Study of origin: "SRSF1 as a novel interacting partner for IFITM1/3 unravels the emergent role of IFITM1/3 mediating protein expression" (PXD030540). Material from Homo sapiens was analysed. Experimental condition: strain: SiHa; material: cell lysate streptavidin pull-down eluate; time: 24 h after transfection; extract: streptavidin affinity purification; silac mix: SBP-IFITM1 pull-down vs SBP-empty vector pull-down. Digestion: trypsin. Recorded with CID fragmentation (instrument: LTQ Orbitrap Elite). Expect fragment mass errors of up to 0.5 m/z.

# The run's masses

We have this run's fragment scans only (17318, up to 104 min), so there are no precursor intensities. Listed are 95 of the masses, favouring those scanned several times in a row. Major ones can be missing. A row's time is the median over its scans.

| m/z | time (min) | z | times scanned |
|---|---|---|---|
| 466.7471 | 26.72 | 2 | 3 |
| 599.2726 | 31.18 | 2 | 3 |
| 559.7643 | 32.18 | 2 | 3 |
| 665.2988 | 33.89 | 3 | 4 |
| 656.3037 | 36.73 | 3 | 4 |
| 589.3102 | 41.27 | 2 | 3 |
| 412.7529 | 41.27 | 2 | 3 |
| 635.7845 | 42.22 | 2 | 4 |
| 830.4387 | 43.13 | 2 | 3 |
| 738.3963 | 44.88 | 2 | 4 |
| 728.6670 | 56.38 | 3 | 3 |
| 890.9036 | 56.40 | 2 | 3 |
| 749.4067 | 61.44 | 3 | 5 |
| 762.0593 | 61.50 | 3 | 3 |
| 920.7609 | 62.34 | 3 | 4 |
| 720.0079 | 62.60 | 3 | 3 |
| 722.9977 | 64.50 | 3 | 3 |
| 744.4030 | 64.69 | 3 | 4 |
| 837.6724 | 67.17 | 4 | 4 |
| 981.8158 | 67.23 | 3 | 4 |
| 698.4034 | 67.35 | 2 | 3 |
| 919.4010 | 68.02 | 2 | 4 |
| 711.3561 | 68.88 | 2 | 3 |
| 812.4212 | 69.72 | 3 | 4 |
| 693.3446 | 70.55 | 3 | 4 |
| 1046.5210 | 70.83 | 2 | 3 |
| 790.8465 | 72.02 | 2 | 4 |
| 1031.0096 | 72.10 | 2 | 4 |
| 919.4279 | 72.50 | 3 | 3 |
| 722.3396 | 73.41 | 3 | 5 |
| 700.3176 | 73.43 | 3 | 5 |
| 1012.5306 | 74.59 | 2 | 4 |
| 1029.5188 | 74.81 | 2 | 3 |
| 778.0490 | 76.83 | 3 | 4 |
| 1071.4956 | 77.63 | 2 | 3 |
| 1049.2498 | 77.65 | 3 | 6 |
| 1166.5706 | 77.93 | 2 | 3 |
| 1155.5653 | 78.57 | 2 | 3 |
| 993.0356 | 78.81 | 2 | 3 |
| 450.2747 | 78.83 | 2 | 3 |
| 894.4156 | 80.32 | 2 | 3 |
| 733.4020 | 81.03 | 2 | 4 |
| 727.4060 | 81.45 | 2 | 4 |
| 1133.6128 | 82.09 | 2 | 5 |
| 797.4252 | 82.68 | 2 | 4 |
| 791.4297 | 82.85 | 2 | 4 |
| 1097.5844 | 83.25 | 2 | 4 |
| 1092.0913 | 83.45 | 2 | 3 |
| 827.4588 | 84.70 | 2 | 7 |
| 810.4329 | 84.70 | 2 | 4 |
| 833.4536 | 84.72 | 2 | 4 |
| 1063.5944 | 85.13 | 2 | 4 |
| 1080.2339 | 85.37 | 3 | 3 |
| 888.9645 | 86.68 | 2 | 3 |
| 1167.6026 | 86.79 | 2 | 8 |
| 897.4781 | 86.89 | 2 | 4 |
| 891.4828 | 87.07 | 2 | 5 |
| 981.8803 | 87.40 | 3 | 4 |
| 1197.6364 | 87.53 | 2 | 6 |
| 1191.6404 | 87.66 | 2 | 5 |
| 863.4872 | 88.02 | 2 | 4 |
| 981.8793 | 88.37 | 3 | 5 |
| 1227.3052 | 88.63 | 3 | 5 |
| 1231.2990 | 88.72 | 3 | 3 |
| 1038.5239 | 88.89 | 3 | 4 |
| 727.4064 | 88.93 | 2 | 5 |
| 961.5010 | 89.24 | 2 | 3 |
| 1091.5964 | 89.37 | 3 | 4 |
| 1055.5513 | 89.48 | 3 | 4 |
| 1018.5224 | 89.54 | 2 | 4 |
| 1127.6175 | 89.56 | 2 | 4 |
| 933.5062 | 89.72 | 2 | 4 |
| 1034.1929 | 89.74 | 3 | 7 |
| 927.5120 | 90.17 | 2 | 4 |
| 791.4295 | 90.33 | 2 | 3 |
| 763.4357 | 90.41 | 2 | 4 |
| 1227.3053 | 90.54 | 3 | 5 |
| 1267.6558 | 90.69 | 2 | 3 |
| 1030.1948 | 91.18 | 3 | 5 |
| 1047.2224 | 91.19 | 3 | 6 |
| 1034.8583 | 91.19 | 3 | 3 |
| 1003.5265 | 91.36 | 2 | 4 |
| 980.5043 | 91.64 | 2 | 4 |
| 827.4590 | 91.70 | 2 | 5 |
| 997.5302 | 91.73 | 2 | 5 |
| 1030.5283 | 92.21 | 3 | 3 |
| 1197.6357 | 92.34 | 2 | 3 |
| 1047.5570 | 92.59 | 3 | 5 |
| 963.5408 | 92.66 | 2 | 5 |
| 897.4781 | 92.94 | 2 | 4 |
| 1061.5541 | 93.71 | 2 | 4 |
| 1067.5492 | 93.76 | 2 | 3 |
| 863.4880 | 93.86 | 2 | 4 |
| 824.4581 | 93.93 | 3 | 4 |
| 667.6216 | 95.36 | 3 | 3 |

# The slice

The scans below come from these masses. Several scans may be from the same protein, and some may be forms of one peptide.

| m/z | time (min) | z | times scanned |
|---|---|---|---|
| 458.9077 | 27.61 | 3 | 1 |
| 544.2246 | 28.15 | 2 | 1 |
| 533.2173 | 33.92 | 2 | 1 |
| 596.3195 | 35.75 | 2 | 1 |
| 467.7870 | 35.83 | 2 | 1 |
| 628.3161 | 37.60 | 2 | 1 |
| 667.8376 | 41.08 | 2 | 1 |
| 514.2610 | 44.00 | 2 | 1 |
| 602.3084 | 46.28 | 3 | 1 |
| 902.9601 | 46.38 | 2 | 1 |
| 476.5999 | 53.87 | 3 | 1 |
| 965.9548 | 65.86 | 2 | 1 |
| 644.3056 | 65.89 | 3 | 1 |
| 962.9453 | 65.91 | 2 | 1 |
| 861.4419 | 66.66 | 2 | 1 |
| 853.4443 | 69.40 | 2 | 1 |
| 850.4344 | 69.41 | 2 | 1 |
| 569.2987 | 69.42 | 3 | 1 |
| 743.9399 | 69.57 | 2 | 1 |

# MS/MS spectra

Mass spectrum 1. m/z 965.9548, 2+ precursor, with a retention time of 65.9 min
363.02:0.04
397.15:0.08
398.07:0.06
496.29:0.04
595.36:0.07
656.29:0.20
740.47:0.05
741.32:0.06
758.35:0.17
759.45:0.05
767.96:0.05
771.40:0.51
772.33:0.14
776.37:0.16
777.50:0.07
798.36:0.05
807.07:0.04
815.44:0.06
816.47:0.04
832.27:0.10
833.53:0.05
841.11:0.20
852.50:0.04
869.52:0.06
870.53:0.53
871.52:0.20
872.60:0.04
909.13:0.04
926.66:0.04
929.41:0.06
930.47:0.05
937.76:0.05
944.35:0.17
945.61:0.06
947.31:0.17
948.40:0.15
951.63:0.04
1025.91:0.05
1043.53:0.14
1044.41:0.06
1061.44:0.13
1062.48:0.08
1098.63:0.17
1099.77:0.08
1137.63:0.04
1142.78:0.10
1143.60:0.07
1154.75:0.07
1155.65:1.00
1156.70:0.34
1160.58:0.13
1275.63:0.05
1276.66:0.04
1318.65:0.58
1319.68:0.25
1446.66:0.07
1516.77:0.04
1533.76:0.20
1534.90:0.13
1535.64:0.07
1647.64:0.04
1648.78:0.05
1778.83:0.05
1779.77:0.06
Best candidate: SYFSQYGEVVDC[+57.0215]VIMK[+6.0201]
Chance of being right: 99%
Annotation:
1155.65 → y10
1318.65 → y11
870.53 → y7
771.40 → y6
1156.70 → y10 M+1
1319.68 → y11 M+1
871.52 → y7 M+1
1533.76 → y13
841.11 → y14(2+)
656.29 → y5
758.35 → b6-H2O
1098.63 → y9
944.35 → b8-H2O
776.37 → b6
1043.53 → b9-H2O
772.33 → y6 M+1
1160.58 → b10
1061.44 → b9
1534.90 → y13 M+1
397.15 → y3
1099.77 → y9 M+1
1062.48 → b9 M+1
777.50 → b6 M+1
1446.66 → y12
595.36 → b5-H2O
815.44 → b7-H2O
1779.77 → b15 M+1
1275.63 → b11
1648.78 → b14 M+1
1778.83 → b15
951.63 → y8-H2O
1647.64 → b14
1137.63 → y10-H2O
852.50 → y7-H2O
1276.66 → b11 M+1
496.29 → y4

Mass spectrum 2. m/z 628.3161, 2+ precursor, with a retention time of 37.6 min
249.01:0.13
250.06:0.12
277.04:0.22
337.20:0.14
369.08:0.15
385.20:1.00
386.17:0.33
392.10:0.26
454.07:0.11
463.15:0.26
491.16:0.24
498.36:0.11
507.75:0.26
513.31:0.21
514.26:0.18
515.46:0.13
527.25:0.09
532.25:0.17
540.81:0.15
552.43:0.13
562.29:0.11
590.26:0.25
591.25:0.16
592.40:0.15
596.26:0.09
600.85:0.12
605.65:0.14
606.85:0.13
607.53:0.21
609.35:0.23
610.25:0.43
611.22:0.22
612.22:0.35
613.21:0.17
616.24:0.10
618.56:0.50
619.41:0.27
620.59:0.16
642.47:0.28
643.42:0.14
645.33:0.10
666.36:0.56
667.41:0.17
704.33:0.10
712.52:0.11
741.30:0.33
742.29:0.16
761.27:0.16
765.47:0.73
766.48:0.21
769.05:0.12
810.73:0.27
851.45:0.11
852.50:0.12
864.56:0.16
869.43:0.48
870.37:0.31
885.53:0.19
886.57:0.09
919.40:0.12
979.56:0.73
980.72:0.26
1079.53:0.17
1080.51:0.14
Best candidate: FEDVVNQSSPK[+6.0201]
Chance of being right: 99%
Annotation:
765.47 → y7
979.56 → y9
666.36 → y6
463.15 → a4
392.10 → b3
980.72 → y9 M+1
590.26 → b5
491.16 → b4
277.04 → b2
766.48 → y7 M+1
667.41 → y6 M+1
864.56 → y8
337.20 → y3
552.43 → y5
249.01 → a2
919.40 → b8
562.29 → a5
704.33 → b6

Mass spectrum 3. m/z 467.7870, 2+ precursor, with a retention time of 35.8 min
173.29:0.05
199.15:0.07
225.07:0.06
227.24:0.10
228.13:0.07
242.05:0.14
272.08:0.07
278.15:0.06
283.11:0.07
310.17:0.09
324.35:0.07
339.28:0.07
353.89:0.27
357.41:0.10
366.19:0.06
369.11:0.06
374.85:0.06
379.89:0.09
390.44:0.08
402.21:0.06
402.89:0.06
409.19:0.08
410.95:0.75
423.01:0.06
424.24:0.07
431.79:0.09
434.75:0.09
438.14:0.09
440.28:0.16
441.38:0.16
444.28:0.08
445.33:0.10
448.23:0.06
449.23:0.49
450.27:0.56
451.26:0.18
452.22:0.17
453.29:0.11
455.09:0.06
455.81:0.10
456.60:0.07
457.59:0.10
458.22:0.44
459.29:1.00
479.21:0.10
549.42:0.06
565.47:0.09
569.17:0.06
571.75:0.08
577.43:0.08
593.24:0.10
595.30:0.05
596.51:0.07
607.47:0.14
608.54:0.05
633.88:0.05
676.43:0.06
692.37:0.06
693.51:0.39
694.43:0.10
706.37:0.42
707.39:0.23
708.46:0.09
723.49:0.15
Best candidate: IQQIIEGK[+6.0201]
Chance of being right: 98%
Annotation:
693.51 → y6
242.05 → b2
694.43 → y6 M+1
565.47 → y5
339.28 → y3
596.51 → b5
676.43 → y6-NH3
225.07 → b2-NH3

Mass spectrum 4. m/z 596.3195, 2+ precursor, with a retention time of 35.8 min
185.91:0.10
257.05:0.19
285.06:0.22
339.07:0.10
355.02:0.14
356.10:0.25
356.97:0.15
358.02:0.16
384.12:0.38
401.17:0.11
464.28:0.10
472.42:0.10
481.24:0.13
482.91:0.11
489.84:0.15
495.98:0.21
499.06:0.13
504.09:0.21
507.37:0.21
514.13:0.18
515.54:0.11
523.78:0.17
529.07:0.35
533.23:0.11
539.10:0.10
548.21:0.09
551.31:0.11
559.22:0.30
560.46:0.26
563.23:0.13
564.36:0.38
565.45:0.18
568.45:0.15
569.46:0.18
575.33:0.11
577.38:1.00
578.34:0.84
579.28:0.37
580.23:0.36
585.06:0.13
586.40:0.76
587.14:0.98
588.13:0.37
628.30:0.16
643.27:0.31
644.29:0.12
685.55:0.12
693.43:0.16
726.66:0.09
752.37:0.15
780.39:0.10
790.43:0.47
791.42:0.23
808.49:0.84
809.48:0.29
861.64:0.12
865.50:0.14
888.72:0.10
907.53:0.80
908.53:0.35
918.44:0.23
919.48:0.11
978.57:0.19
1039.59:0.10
Best candidate: GGAVVDEGPTGVK[+6.0201]
Chance of being right: 99%
Annotation:
587.14 → precursor-H2O(2+)
808.49 → y8
907.53 → y9
384.12 → b5
564.36 → y6
908.53 → y9 M+1
809.48 → y8 M+1
285.06 → b4
507.37 → y5
565.45 → y6 M+1
628.30 → b7
693.43 → y7
865.50 → b10-H2O
481.24 → b6-H2O
1039.59 → b12

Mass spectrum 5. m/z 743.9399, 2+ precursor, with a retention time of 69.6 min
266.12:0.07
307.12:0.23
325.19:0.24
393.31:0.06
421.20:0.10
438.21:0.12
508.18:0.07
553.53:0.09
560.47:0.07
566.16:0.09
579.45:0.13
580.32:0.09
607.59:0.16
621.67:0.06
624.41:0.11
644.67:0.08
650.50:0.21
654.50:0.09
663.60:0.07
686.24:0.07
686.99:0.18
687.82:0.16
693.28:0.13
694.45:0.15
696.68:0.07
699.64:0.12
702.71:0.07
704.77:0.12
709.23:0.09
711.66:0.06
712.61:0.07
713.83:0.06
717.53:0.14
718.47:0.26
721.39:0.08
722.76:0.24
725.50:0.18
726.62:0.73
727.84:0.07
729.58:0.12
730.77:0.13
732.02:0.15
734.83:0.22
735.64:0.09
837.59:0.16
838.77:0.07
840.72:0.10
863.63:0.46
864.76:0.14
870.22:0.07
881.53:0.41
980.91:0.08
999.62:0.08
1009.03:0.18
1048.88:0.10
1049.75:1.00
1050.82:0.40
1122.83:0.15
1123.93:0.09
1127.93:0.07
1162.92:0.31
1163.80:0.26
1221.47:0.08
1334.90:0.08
Best candidate: NPILWNVADVVIK[+6.0201]
Chance of being right: 99%
Annotation:
1049.75 → y9
863.63 → y8
1050.82 → y9 M+1
1162.92 → y10
1163.80 → y10 M+1
325.19 → b3
650.50 → y6
686.99 → y12(2+)
837.59 → b7
1122.83 → b10
864.76 → y8 M+1
579.45 → y5
624.41 → b5
1123.93 → b10 M+1
1334.90 → b12
721.39 → b6-NH3
838.77 → b7 M+1

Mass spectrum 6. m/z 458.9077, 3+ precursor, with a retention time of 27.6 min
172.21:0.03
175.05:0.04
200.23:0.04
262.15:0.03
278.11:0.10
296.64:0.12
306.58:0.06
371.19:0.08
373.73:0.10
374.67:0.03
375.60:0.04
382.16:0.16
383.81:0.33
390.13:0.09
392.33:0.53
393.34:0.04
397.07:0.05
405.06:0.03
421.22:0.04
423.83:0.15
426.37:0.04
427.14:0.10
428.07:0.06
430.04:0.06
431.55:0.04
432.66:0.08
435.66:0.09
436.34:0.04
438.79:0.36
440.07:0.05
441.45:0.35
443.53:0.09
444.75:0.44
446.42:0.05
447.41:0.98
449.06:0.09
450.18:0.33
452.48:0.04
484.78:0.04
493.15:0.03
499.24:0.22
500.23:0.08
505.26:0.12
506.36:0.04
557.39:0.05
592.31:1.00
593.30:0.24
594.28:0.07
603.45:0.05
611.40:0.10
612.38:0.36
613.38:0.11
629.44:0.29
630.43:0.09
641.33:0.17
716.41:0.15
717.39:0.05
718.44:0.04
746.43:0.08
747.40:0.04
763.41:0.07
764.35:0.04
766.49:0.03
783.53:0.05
Best candidate: RVDQLK[+43.0058]SDQSR
Chance of being right: 90%
Annotation:
592.31 → y5
392.33 → b6(2+)
438.79 → y7(2+)
612.38 → b5
593.30 → y5 M+1
499.24 → b4
382.16 → y6(2+)
505.26 → y4
296.64 → y5(2+)
613.38 → b5 M+1
435.66 → b7(2+)
390.13 → y3
500.23 → b4 M+1
371.19 → b3
763.41 → y6
557.39 → b9(2+)
783.53 → b6
506.36 → y4 M+1
175.05 → y1
764.35 → y6 M+1
262.15 → y2

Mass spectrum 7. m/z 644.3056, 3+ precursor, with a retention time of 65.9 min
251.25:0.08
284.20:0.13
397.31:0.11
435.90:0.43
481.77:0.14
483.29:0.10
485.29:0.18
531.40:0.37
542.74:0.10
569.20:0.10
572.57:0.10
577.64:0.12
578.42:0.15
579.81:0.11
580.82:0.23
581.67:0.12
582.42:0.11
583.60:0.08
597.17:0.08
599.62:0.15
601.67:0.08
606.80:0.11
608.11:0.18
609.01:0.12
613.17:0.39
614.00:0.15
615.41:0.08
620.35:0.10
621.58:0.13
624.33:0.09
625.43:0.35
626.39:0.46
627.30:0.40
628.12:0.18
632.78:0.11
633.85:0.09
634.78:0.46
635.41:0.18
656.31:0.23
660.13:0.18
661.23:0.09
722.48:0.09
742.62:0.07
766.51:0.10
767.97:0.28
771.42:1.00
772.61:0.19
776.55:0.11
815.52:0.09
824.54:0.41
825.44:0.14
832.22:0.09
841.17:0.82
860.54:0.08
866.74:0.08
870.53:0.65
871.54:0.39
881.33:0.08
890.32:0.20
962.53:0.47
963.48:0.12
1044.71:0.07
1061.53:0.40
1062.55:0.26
Same neutral mass as scan 1, at another charge and at about the same time. Recurring here: that scan's b9, y3, y5, y6, y7 and y14(2+).
Best candidate: SYFSQYGEVVDC[+57.0215]VIMK[+6.0201]
Chance of being right: 99%
Annotation:
771.42 → y6
841.17 → y14(2+)
870.53 → y7
962.53 → b8
435.90 → y7(2+)
824.54 → b14(2+)
1061.53 → b9
871.54 → y7 M+1
531.40 → b9(2+)
1062.55 → b9 M+1
580.82 → b10(2+)
656.31 → y5
772.61 → y6 M+1
660.13 → y11(2+)
485.29 → b4 or y8(2+)
578.42 → y10(2+)
481.77 → b8(2+)
284.20 → y2
963.48 → b8 M+1
397.31 → y3
815.52 → b14-H2O(2+) or b7-H2O
251.25 → b2

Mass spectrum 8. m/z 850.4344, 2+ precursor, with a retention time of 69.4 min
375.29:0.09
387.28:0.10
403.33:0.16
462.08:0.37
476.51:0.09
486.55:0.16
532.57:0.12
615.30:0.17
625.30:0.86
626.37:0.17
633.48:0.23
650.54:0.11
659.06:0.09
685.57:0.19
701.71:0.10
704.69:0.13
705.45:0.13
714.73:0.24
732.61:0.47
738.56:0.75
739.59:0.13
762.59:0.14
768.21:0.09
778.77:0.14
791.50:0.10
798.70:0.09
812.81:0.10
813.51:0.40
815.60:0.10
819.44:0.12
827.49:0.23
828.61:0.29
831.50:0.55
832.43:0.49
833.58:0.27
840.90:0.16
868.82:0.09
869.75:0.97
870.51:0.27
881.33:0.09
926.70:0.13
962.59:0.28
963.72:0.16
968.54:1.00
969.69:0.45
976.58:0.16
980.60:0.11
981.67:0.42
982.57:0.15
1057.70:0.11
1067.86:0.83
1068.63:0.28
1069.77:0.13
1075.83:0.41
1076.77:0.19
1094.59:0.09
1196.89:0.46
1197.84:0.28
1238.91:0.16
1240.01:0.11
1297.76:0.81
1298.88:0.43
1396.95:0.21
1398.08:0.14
Best candidate: FGVVTEVVMIYDAEK
Chance of being right: 99%
Annotation:
968.54 → y8
869.75 → y7
625.30 → y5
1067.86 → y9
1297.76 → y11
738.56 → y6
831.50 → b8
732.61 → b7
1196.89 → y10
969.69 → y8 M+1
1298.88 → y11 M+1
1075.83 → b10
813.51 → b8-H2O
462.08 → y4
1197.84 → y10 M+1
962.59 → b9
633.48 → b6
1396.95 → y12
1076.77 → b10 M+1
626.37 → y5 M+1
1238.91 → b11
486.55 → b5-H2O
963.72 → b9 M+1
403.33 → b4
1398.08 → y12 M+1
739.59 → y6 M+1
1240.01 → b11 M+1
1057.70 → b10-H2O
375.29 → a4
476.51 → a5

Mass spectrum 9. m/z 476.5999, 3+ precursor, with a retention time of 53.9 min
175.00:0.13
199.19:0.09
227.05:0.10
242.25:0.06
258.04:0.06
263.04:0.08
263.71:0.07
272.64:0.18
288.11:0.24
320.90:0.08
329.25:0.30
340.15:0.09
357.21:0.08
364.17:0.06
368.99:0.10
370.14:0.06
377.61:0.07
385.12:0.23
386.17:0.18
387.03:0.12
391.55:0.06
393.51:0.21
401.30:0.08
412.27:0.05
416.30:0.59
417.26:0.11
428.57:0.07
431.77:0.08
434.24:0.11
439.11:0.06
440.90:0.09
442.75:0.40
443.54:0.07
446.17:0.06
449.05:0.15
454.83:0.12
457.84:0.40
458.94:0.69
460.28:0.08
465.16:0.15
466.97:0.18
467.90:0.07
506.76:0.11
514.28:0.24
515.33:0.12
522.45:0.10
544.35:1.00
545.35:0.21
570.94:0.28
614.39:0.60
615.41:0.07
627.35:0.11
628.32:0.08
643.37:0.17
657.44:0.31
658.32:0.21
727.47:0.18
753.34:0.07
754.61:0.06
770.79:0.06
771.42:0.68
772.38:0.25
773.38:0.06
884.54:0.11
Best candidate: GTEQELILGLQAR
Chance of being right: 40%
Could also be: GTEQELIGLLQAR (35%); other (25%)
Annotation, assuming the first:
544.35 → y5
771.42 → b7
416.30 → b4
442.75 → b8(2+) or y8(2+)
657.44 → y6
329.25 → y6(2+)
570.94 → y10(2+)
772.38 → b7 M+1
288.11 → b3
545.35 → y5 M+1
175.00 → y1
627.35 → b12(2+)
417.26 → b4 M+1
506.76 → y9(2+)
884.54 → b8
357.21 → y3-NH3

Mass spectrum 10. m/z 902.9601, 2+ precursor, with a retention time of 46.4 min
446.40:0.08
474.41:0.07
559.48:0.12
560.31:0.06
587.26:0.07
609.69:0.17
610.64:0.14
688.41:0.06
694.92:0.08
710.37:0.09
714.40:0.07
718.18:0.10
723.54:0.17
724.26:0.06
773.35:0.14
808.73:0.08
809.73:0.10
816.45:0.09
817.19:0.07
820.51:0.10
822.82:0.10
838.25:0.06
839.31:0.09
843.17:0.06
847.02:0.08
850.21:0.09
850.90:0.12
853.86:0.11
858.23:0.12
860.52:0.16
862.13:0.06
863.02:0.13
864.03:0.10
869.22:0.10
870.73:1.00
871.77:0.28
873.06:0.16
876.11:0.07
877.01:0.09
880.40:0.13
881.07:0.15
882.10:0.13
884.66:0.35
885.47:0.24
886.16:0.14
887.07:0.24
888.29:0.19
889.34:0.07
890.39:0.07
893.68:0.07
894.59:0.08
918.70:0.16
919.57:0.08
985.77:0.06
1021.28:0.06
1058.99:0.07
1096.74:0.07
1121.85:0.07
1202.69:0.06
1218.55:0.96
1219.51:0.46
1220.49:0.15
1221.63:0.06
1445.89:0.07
Best candidate: IFVGGIPHNC[+57.0215]GETELR[+6.0201]
Chance of being right: 99%
Annotation:
870.73 → y7
1218.55 → y10
1219.51 → y10 M+1
871.77 → y7 M+1
723.54 → y13(2+)
609.69 → y10(2+)
559.48 → a6
710.37 → y6
446.40 → a5
694.92 → y12(2+)
474.41 → b5
714.40 → y13-H2O(2+)
1445.89 → y13
587.26 → b6

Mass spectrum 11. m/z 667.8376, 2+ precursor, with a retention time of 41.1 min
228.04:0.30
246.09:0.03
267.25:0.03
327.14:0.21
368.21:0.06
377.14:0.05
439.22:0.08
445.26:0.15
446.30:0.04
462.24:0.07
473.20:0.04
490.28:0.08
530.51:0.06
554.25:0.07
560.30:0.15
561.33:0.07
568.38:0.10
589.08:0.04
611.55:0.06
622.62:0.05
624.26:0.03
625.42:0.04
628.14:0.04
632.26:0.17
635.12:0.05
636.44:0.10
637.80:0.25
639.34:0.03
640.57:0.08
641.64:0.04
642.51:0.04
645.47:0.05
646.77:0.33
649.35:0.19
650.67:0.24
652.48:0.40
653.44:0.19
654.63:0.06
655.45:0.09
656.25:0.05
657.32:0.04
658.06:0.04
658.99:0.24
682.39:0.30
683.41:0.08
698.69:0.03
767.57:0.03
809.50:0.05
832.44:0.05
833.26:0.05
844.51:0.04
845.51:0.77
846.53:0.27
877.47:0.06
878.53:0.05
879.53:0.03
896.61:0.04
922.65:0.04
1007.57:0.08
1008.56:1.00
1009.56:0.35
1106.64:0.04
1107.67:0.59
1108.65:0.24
Best candidate: INVYYNEATGGK[+6.0201]
Chance of being right: 99%
Annotation:
1008.56 → y9
845.51 → y8
1107.67 → y10
1009.56 → y9 M+1
682.39 → y7
846.53 → y8 M+1
1108.65 → y10 M+1
658.99 → precursor-H2O(2+)
327.14 → b3
568.38 → y6
636.44 → b5-NH3
439.22 → y5
490.28 → b4
683.41 → y7 M+1
462.24 → a4
611.55 → y11(2+)
368.21 → y4
625.42 → a5
473.20 → b4-NH3
896.61 → b7
767.57 → b6
267.25 → y3

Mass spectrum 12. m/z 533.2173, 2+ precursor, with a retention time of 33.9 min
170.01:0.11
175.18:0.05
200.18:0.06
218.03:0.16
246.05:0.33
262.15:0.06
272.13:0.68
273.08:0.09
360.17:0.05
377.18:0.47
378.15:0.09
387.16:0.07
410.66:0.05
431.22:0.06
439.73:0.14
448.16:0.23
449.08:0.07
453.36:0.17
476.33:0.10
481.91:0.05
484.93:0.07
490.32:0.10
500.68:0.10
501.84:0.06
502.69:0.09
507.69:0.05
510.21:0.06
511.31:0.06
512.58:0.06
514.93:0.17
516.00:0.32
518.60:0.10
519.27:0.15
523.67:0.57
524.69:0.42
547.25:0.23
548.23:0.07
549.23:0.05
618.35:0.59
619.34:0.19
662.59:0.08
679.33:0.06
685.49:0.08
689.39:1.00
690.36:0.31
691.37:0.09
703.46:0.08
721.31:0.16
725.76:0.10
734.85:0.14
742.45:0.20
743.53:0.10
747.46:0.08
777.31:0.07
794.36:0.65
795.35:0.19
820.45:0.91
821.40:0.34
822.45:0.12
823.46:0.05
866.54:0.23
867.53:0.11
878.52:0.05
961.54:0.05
Best candidate: NMMAAC[+57.0215]DPR
Chance of being right: 99%
Annotation:
689.39 → y6
820.45 → y7
272.13 → y2
794.36 → b7
618.35 → y5
377.18 → b3
821.40 → y7 M+1
246.05 → b2
690.36 → y6 M+1
547.25 → y4
448.16 → b4
619.34 → y5 M+1
795.35 → b7 M+1
218.03 → a2
519.27 → b5
476.33 → y8(2+)
378.15 → b3 M+1
548.23 → y4 M+1
387.16 → y3
777.31 → b7-NH3
449.08 → b4 M+1
431.22 → b4-NH3
679.33 → b6
410.66 → y7(2+)
360.17 → b3-NH3
175.18 → y1

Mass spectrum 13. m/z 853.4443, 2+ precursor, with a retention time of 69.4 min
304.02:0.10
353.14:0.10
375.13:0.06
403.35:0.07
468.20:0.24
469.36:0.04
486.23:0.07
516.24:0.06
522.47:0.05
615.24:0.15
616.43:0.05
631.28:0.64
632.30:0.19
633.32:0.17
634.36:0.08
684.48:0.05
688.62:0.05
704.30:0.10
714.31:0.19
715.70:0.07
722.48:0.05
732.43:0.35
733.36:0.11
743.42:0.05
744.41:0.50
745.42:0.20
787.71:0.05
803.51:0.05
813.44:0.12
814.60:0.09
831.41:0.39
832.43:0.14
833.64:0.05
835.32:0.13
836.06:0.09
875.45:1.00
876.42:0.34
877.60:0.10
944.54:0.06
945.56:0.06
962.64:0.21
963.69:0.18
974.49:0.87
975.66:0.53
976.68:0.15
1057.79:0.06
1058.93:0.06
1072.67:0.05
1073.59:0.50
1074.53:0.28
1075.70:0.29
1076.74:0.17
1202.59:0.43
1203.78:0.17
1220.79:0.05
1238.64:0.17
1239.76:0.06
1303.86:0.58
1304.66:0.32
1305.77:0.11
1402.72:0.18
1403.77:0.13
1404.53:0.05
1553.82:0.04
Against scan 8, the neutral mass is about 6.02 Da heavier. The peaks in common include scan 8's b4, b6, b7, b8, b9, b10 and b11. Moved by the same mass: scan 8's y4 to 468.20, y5 to 631.28, y6 to 744.41, y7 to 875.45, y8 to 974.49.
Best candidate: FGVVTEVVMIYDAEK[+6.0201]
Chance of being right: 99%
Annotation:
875.45 → y7
974.49 → y8
631.28 → y5
1303.86 → y11
975.66 → y8 M+1
744.41 → y6
1073.59 → y9
1202.59 → y10
831.41 → b8
732.43 → b7
876.42 → y7 M+1
1304.66 → y11 M+1
1075.70 → b10
1074.53 → y9 M+1
468.20 → y4
962.64 → b9
745.42 → y6 M+1
632.30 → y5 M+1
714.31 → b7-H2O
1402.72 → y12
633.32 → b6
1076.74 → b10 M+1
1203.78 → y10 M+1
1238.64 → b11
615.24 → b6-H2O
832.43 → b8 M+1
1403.77 → y12 M+1
813.44 → b8-H2O
733.36 → b7 M+1
353.14 → y3
304.02 → b3
634.36 → b6 M+1
486.23 → b5-H2O
403.35 → b4
944.54 → b9-H2O
375.13 → a4
1239.76 → b11 M+1
616.43 → b6-H2O M+1
803.51 → a8
469.36 → y4 M+1
1553.82 → b14

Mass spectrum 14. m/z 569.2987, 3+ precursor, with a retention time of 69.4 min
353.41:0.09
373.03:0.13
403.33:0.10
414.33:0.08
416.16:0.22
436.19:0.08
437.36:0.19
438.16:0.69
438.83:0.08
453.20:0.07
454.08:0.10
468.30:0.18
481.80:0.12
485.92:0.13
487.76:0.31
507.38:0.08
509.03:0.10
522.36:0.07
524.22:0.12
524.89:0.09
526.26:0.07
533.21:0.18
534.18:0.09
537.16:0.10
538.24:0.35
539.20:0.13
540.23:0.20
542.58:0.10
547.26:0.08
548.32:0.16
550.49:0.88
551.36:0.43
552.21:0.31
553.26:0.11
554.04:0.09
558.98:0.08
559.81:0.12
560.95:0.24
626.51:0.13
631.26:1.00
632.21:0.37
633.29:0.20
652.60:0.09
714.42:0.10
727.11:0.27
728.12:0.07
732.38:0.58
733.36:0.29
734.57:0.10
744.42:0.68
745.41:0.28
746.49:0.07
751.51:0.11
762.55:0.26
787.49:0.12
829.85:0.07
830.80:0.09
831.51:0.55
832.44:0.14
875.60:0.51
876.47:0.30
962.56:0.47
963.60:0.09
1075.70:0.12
The same neutral mass as scan 13, at another charge and at about the same time. Recurring here: that scan's b7, b8, b9, b10, y4, y5, y6 and y7.
Best candidate: FGVVTEVVMIYDAEK[+6.0201]
Chance of being right: 99%
Annotation:
631.26 → y5
438.16 → y7(2+)
744.42 → y6
732.38 → b7
831.51 → b8
875.60 → y7
962.56 → b9
632.21 → y5 M+1
538.24 → b10(2+)
487.76 → y8(2+)
876.47 → y7 M+1
733.36 → b7 M+1
745.41 → y6 M+1
468.30 → y4
832.44 → b8 M+1
1075.70 → b10
481.80 → b9(2+)
751.51 → y13(2+)
403.33 → b4
714.42 → b7-H2O
963.60 → b9 M+1
652.60 → y11(2+)

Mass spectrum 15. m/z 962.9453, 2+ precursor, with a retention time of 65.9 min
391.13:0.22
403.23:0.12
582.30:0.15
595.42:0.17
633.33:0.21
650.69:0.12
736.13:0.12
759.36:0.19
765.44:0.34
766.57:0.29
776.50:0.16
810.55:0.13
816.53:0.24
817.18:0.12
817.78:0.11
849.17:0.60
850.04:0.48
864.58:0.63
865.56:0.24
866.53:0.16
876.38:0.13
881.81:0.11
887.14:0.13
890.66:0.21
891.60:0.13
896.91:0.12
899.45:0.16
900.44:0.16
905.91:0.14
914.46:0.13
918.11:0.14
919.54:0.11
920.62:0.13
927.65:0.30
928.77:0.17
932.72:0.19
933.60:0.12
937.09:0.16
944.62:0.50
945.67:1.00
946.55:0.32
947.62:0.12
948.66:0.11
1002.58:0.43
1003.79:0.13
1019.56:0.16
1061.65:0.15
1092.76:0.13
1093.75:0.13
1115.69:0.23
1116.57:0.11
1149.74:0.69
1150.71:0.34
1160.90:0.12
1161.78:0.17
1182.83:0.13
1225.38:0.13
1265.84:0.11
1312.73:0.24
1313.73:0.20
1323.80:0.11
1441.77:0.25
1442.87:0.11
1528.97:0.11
Relative to scan 7, the neutral mass is about 6.02 Da lighter. The peaks in common include that scan's b9. Moved by the same mass: that scan's y3 to 391.13, y6 to 765.44, y7 to 864.58.
Best candidate: SYFSQYGEVVDC[+57.0215]VIMK
Chance of being right: 99%
Annotation:
1149.74 → y10
864.58 → y7
765.44 → y6
1150.71 → y10 M+1
1312.73 → y11
816.53 → b7-NH3
865.56 → y7 M+1
391.13 → y3
633.33 → y5-NH3
1313.73 → y11 M+1
759.36 → b6-NH3
595.42 → b5-H2O
776.50 → b6
1061.65 → b9
1092.76 → y9
919.54 → y15(2+)

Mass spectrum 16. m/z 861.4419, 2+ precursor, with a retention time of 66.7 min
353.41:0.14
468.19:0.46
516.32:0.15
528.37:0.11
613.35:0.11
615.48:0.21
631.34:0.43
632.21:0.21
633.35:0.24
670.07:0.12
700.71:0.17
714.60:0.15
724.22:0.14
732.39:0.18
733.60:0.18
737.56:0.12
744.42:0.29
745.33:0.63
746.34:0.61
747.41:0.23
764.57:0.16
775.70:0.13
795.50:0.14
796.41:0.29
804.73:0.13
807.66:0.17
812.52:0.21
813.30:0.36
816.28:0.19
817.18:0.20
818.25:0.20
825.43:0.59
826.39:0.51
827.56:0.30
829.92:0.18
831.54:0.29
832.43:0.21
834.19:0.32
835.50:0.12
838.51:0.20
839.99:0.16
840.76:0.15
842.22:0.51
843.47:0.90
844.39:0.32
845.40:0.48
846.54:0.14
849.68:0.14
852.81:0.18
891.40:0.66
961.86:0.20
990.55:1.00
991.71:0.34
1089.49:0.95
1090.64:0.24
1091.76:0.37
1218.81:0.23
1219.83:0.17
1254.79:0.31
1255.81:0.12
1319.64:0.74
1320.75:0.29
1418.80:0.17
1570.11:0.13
Relative to scan 14, this peptide measures about 15.99 Da heavier. Recurring here: scan 14's b7, b8, y4, y5 and y6. Moved by the same mass: that scan's b10 to 1091.76, y7 to 891.40.
Best candidate: FGVVTEVVM[+15.9949]IYDAEK[+6.0201]
Chance of being right: 99%
Annotation:
990.55 → y8
1089.49 → y9
1319.64 → y11
891.40 → y7
468.19 → y4
631.34 → y5
1091.76 → b10
991.71 → y8 M+1
1254.79 → b11
1320.75 → y11 M+1
744.42 → y6
831.54 → b8
1090.64 → y9 M+1
633.35 → b6
615.48 → b6-H2O
632.21 → y5 M+1
852.81 → precursor-H2O(2+)
732.39 → b7
1418.80 → y12
1255.81 → b11 M+1
613.35 → y5-H2O

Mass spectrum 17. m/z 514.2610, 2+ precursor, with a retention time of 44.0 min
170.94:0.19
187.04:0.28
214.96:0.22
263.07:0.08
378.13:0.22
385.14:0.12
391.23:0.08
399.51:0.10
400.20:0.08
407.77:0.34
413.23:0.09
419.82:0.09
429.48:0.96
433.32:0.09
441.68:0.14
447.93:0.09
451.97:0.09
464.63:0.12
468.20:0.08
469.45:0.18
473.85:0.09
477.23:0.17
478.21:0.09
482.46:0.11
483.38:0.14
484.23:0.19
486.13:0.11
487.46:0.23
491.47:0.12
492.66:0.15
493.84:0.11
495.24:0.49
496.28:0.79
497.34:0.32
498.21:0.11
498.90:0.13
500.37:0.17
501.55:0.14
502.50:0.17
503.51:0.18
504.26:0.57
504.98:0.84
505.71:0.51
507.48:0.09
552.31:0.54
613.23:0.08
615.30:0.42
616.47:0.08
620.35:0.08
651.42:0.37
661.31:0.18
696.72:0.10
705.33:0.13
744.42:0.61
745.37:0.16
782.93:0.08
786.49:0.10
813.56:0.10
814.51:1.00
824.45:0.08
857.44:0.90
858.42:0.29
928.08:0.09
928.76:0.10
Best candidate: VALEDDGFR[+6.0201]
Chance of being right: 99%
Annotation:
429.48 → y7(2+)
857.44 → y7
504.98 → precursor-H2O(2+)
744.42 → y6
615.30 → y5
858.42 → y7 M+1
170.94 → b2
500.37 → y4
745.37 → y6 M+1
385.14 → y3
413.23 → b4
616.47 → y5 M+1

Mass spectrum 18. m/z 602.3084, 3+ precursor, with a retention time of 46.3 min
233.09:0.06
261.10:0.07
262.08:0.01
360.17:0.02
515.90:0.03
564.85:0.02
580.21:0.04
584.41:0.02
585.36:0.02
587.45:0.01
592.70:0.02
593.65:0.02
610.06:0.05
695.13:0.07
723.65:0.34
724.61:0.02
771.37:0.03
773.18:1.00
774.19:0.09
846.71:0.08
The same neutral mass as scan 10, in a different charge state and at about the same time. The peaks in common include that scan's y10(2+), y12(2+) and y13(2+).
Best candidate: IFVGGIPHNC[+57.0215]GETELR[+6.0201]
Chance of being right: 90%
Annotation:
773.18 → y14(2+)
723.65 → y13(2+)
846.71 → y15(2+)
695.13 → y12(2+)
261.10 → b2
233.09 → a2
610.06 → y10(2+)
515.90 → y14(3+)
360.17 → b3

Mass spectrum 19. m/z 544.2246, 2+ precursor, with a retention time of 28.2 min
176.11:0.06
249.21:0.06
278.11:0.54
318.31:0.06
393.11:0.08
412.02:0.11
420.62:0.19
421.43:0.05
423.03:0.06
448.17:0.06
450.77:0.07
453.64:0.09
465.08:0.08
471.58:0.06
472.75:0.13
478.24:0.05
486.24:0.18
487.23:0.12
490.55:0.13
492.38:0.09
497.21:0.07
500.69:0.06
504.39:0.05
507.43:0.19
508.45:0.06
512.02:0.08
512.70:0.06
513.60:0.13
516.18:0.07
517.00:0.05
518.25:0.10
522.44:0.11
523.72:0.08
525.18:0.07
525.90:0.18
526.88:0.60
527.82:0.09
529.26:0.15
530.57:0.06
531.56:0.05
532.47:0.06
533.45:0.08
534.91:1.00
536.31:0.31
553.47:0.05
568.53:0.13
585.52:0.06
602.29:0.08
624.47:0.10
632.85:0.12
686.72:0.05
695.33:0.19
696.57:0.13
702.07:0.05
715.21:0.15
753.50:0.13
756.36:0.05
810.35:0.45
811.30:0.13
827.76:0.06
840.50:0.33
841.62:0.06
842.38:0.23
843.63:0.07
Best candidate: NMM[+15.9949]AAC[+57.0215]DPR[+6.0201]
Chance of being right: 99%
Annotation:
534.91 → precursor-H2O(2+)
278.11 → y2
810.35 → b7
842.38 → y7
695.33 → y6 or b6
811.30 → b7 M+1
518.25 → b5-NH3
624.47 → y5

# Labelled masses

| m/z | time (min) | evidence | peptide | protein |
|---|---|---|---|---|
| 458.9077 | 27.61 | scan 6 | RVDQLK[+43.0058]SDQSR | KRT1 (or a close relative), a contaminant |
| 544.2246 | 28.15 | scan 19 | NMM[+15.9949]AAC[+57.0215]DPR[+6.0201] | TUBB4B (or a close relative) |
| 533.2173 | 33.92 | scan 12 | NMMAAC[+57.0215]DPR | TUBB4B (or a close relative) |
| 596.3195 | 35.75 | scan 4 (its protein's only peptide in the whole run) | GGAVVDEGPTGVK[+6.0201] | SLC16A3 (rests on one peptide) |
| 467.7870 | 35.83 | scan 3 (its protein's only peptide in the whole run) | IQQIIEGK[+6.0201] | OPA1 (rests on one peptide) |
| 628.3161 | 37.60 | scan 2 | FEDVVNQSSPK[+6.0201] | TIAL1 |
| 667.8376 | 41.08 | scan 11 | INVYYNEATGGK[+6.0201] | TUBB4B |
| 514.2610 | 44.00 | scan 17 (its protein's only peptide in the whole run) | VALEDDGFR[+6.0201] | CUSTOS (rests on one peptide) |
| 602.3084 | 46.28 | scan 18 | IFVGGIPHNC[+57.0215]GETELR[+6.0201] | DAZAP1 |
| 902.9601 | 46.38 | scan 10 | IFVGGIPHNC[+57.0215]GETELR[+6.0201] | DAZAP1 |
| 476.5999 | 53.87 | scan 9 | GTEQELILGLQAR (only a guess) | - |
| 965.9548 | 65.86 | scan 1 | SYFSQYGEVVDC[+57.0215]VIMK[+6.0201] | DAZAP1 |
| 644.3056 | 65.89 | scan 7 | SYFSQYGEVVDC[+57.0215]VIMK[+6.0201] | DAZAP1 |
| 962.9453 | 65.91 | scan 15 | SYFSQYGEVVDC[+57.0215]VIMK | DAZAP1 |
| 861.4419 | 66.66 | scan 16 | FGVVTEVVM[+15.9949]IYDAEK[+6.0201] | DAZAP1 |
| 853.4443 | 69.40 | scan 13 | FGVVTEVVMIYDAEK[+6.0201] | DAZAP1 |
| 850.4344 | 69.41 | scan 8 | FGVVTEVVMIYDAEK | DAZAP1 |
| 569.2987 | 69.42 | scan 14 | FGVVTEVVMIYDAEK[+6.0201] | DAZAP1 |
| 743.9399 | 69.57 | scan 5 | NPILWNVADVVIK[+6.0201] | RPN2 |

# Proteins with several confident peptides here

- Scans 1, 7, 8, 10, 13, 14, 15, 16 and 18: 3 peptides of DAZ-associated protein 1 (DAZAP1, Q96EP5). These scans cover residues 28-43, 115-130 and 136-150 of its 407 residues.
- Scans 11, 12 and 19: 2 peptides of Tubulin beta-4B chain (TUBB4B, P68371). These scans cover residues 47-58 and 298-306 of its 445 residues. 1 of the peptides could also come from a close relative.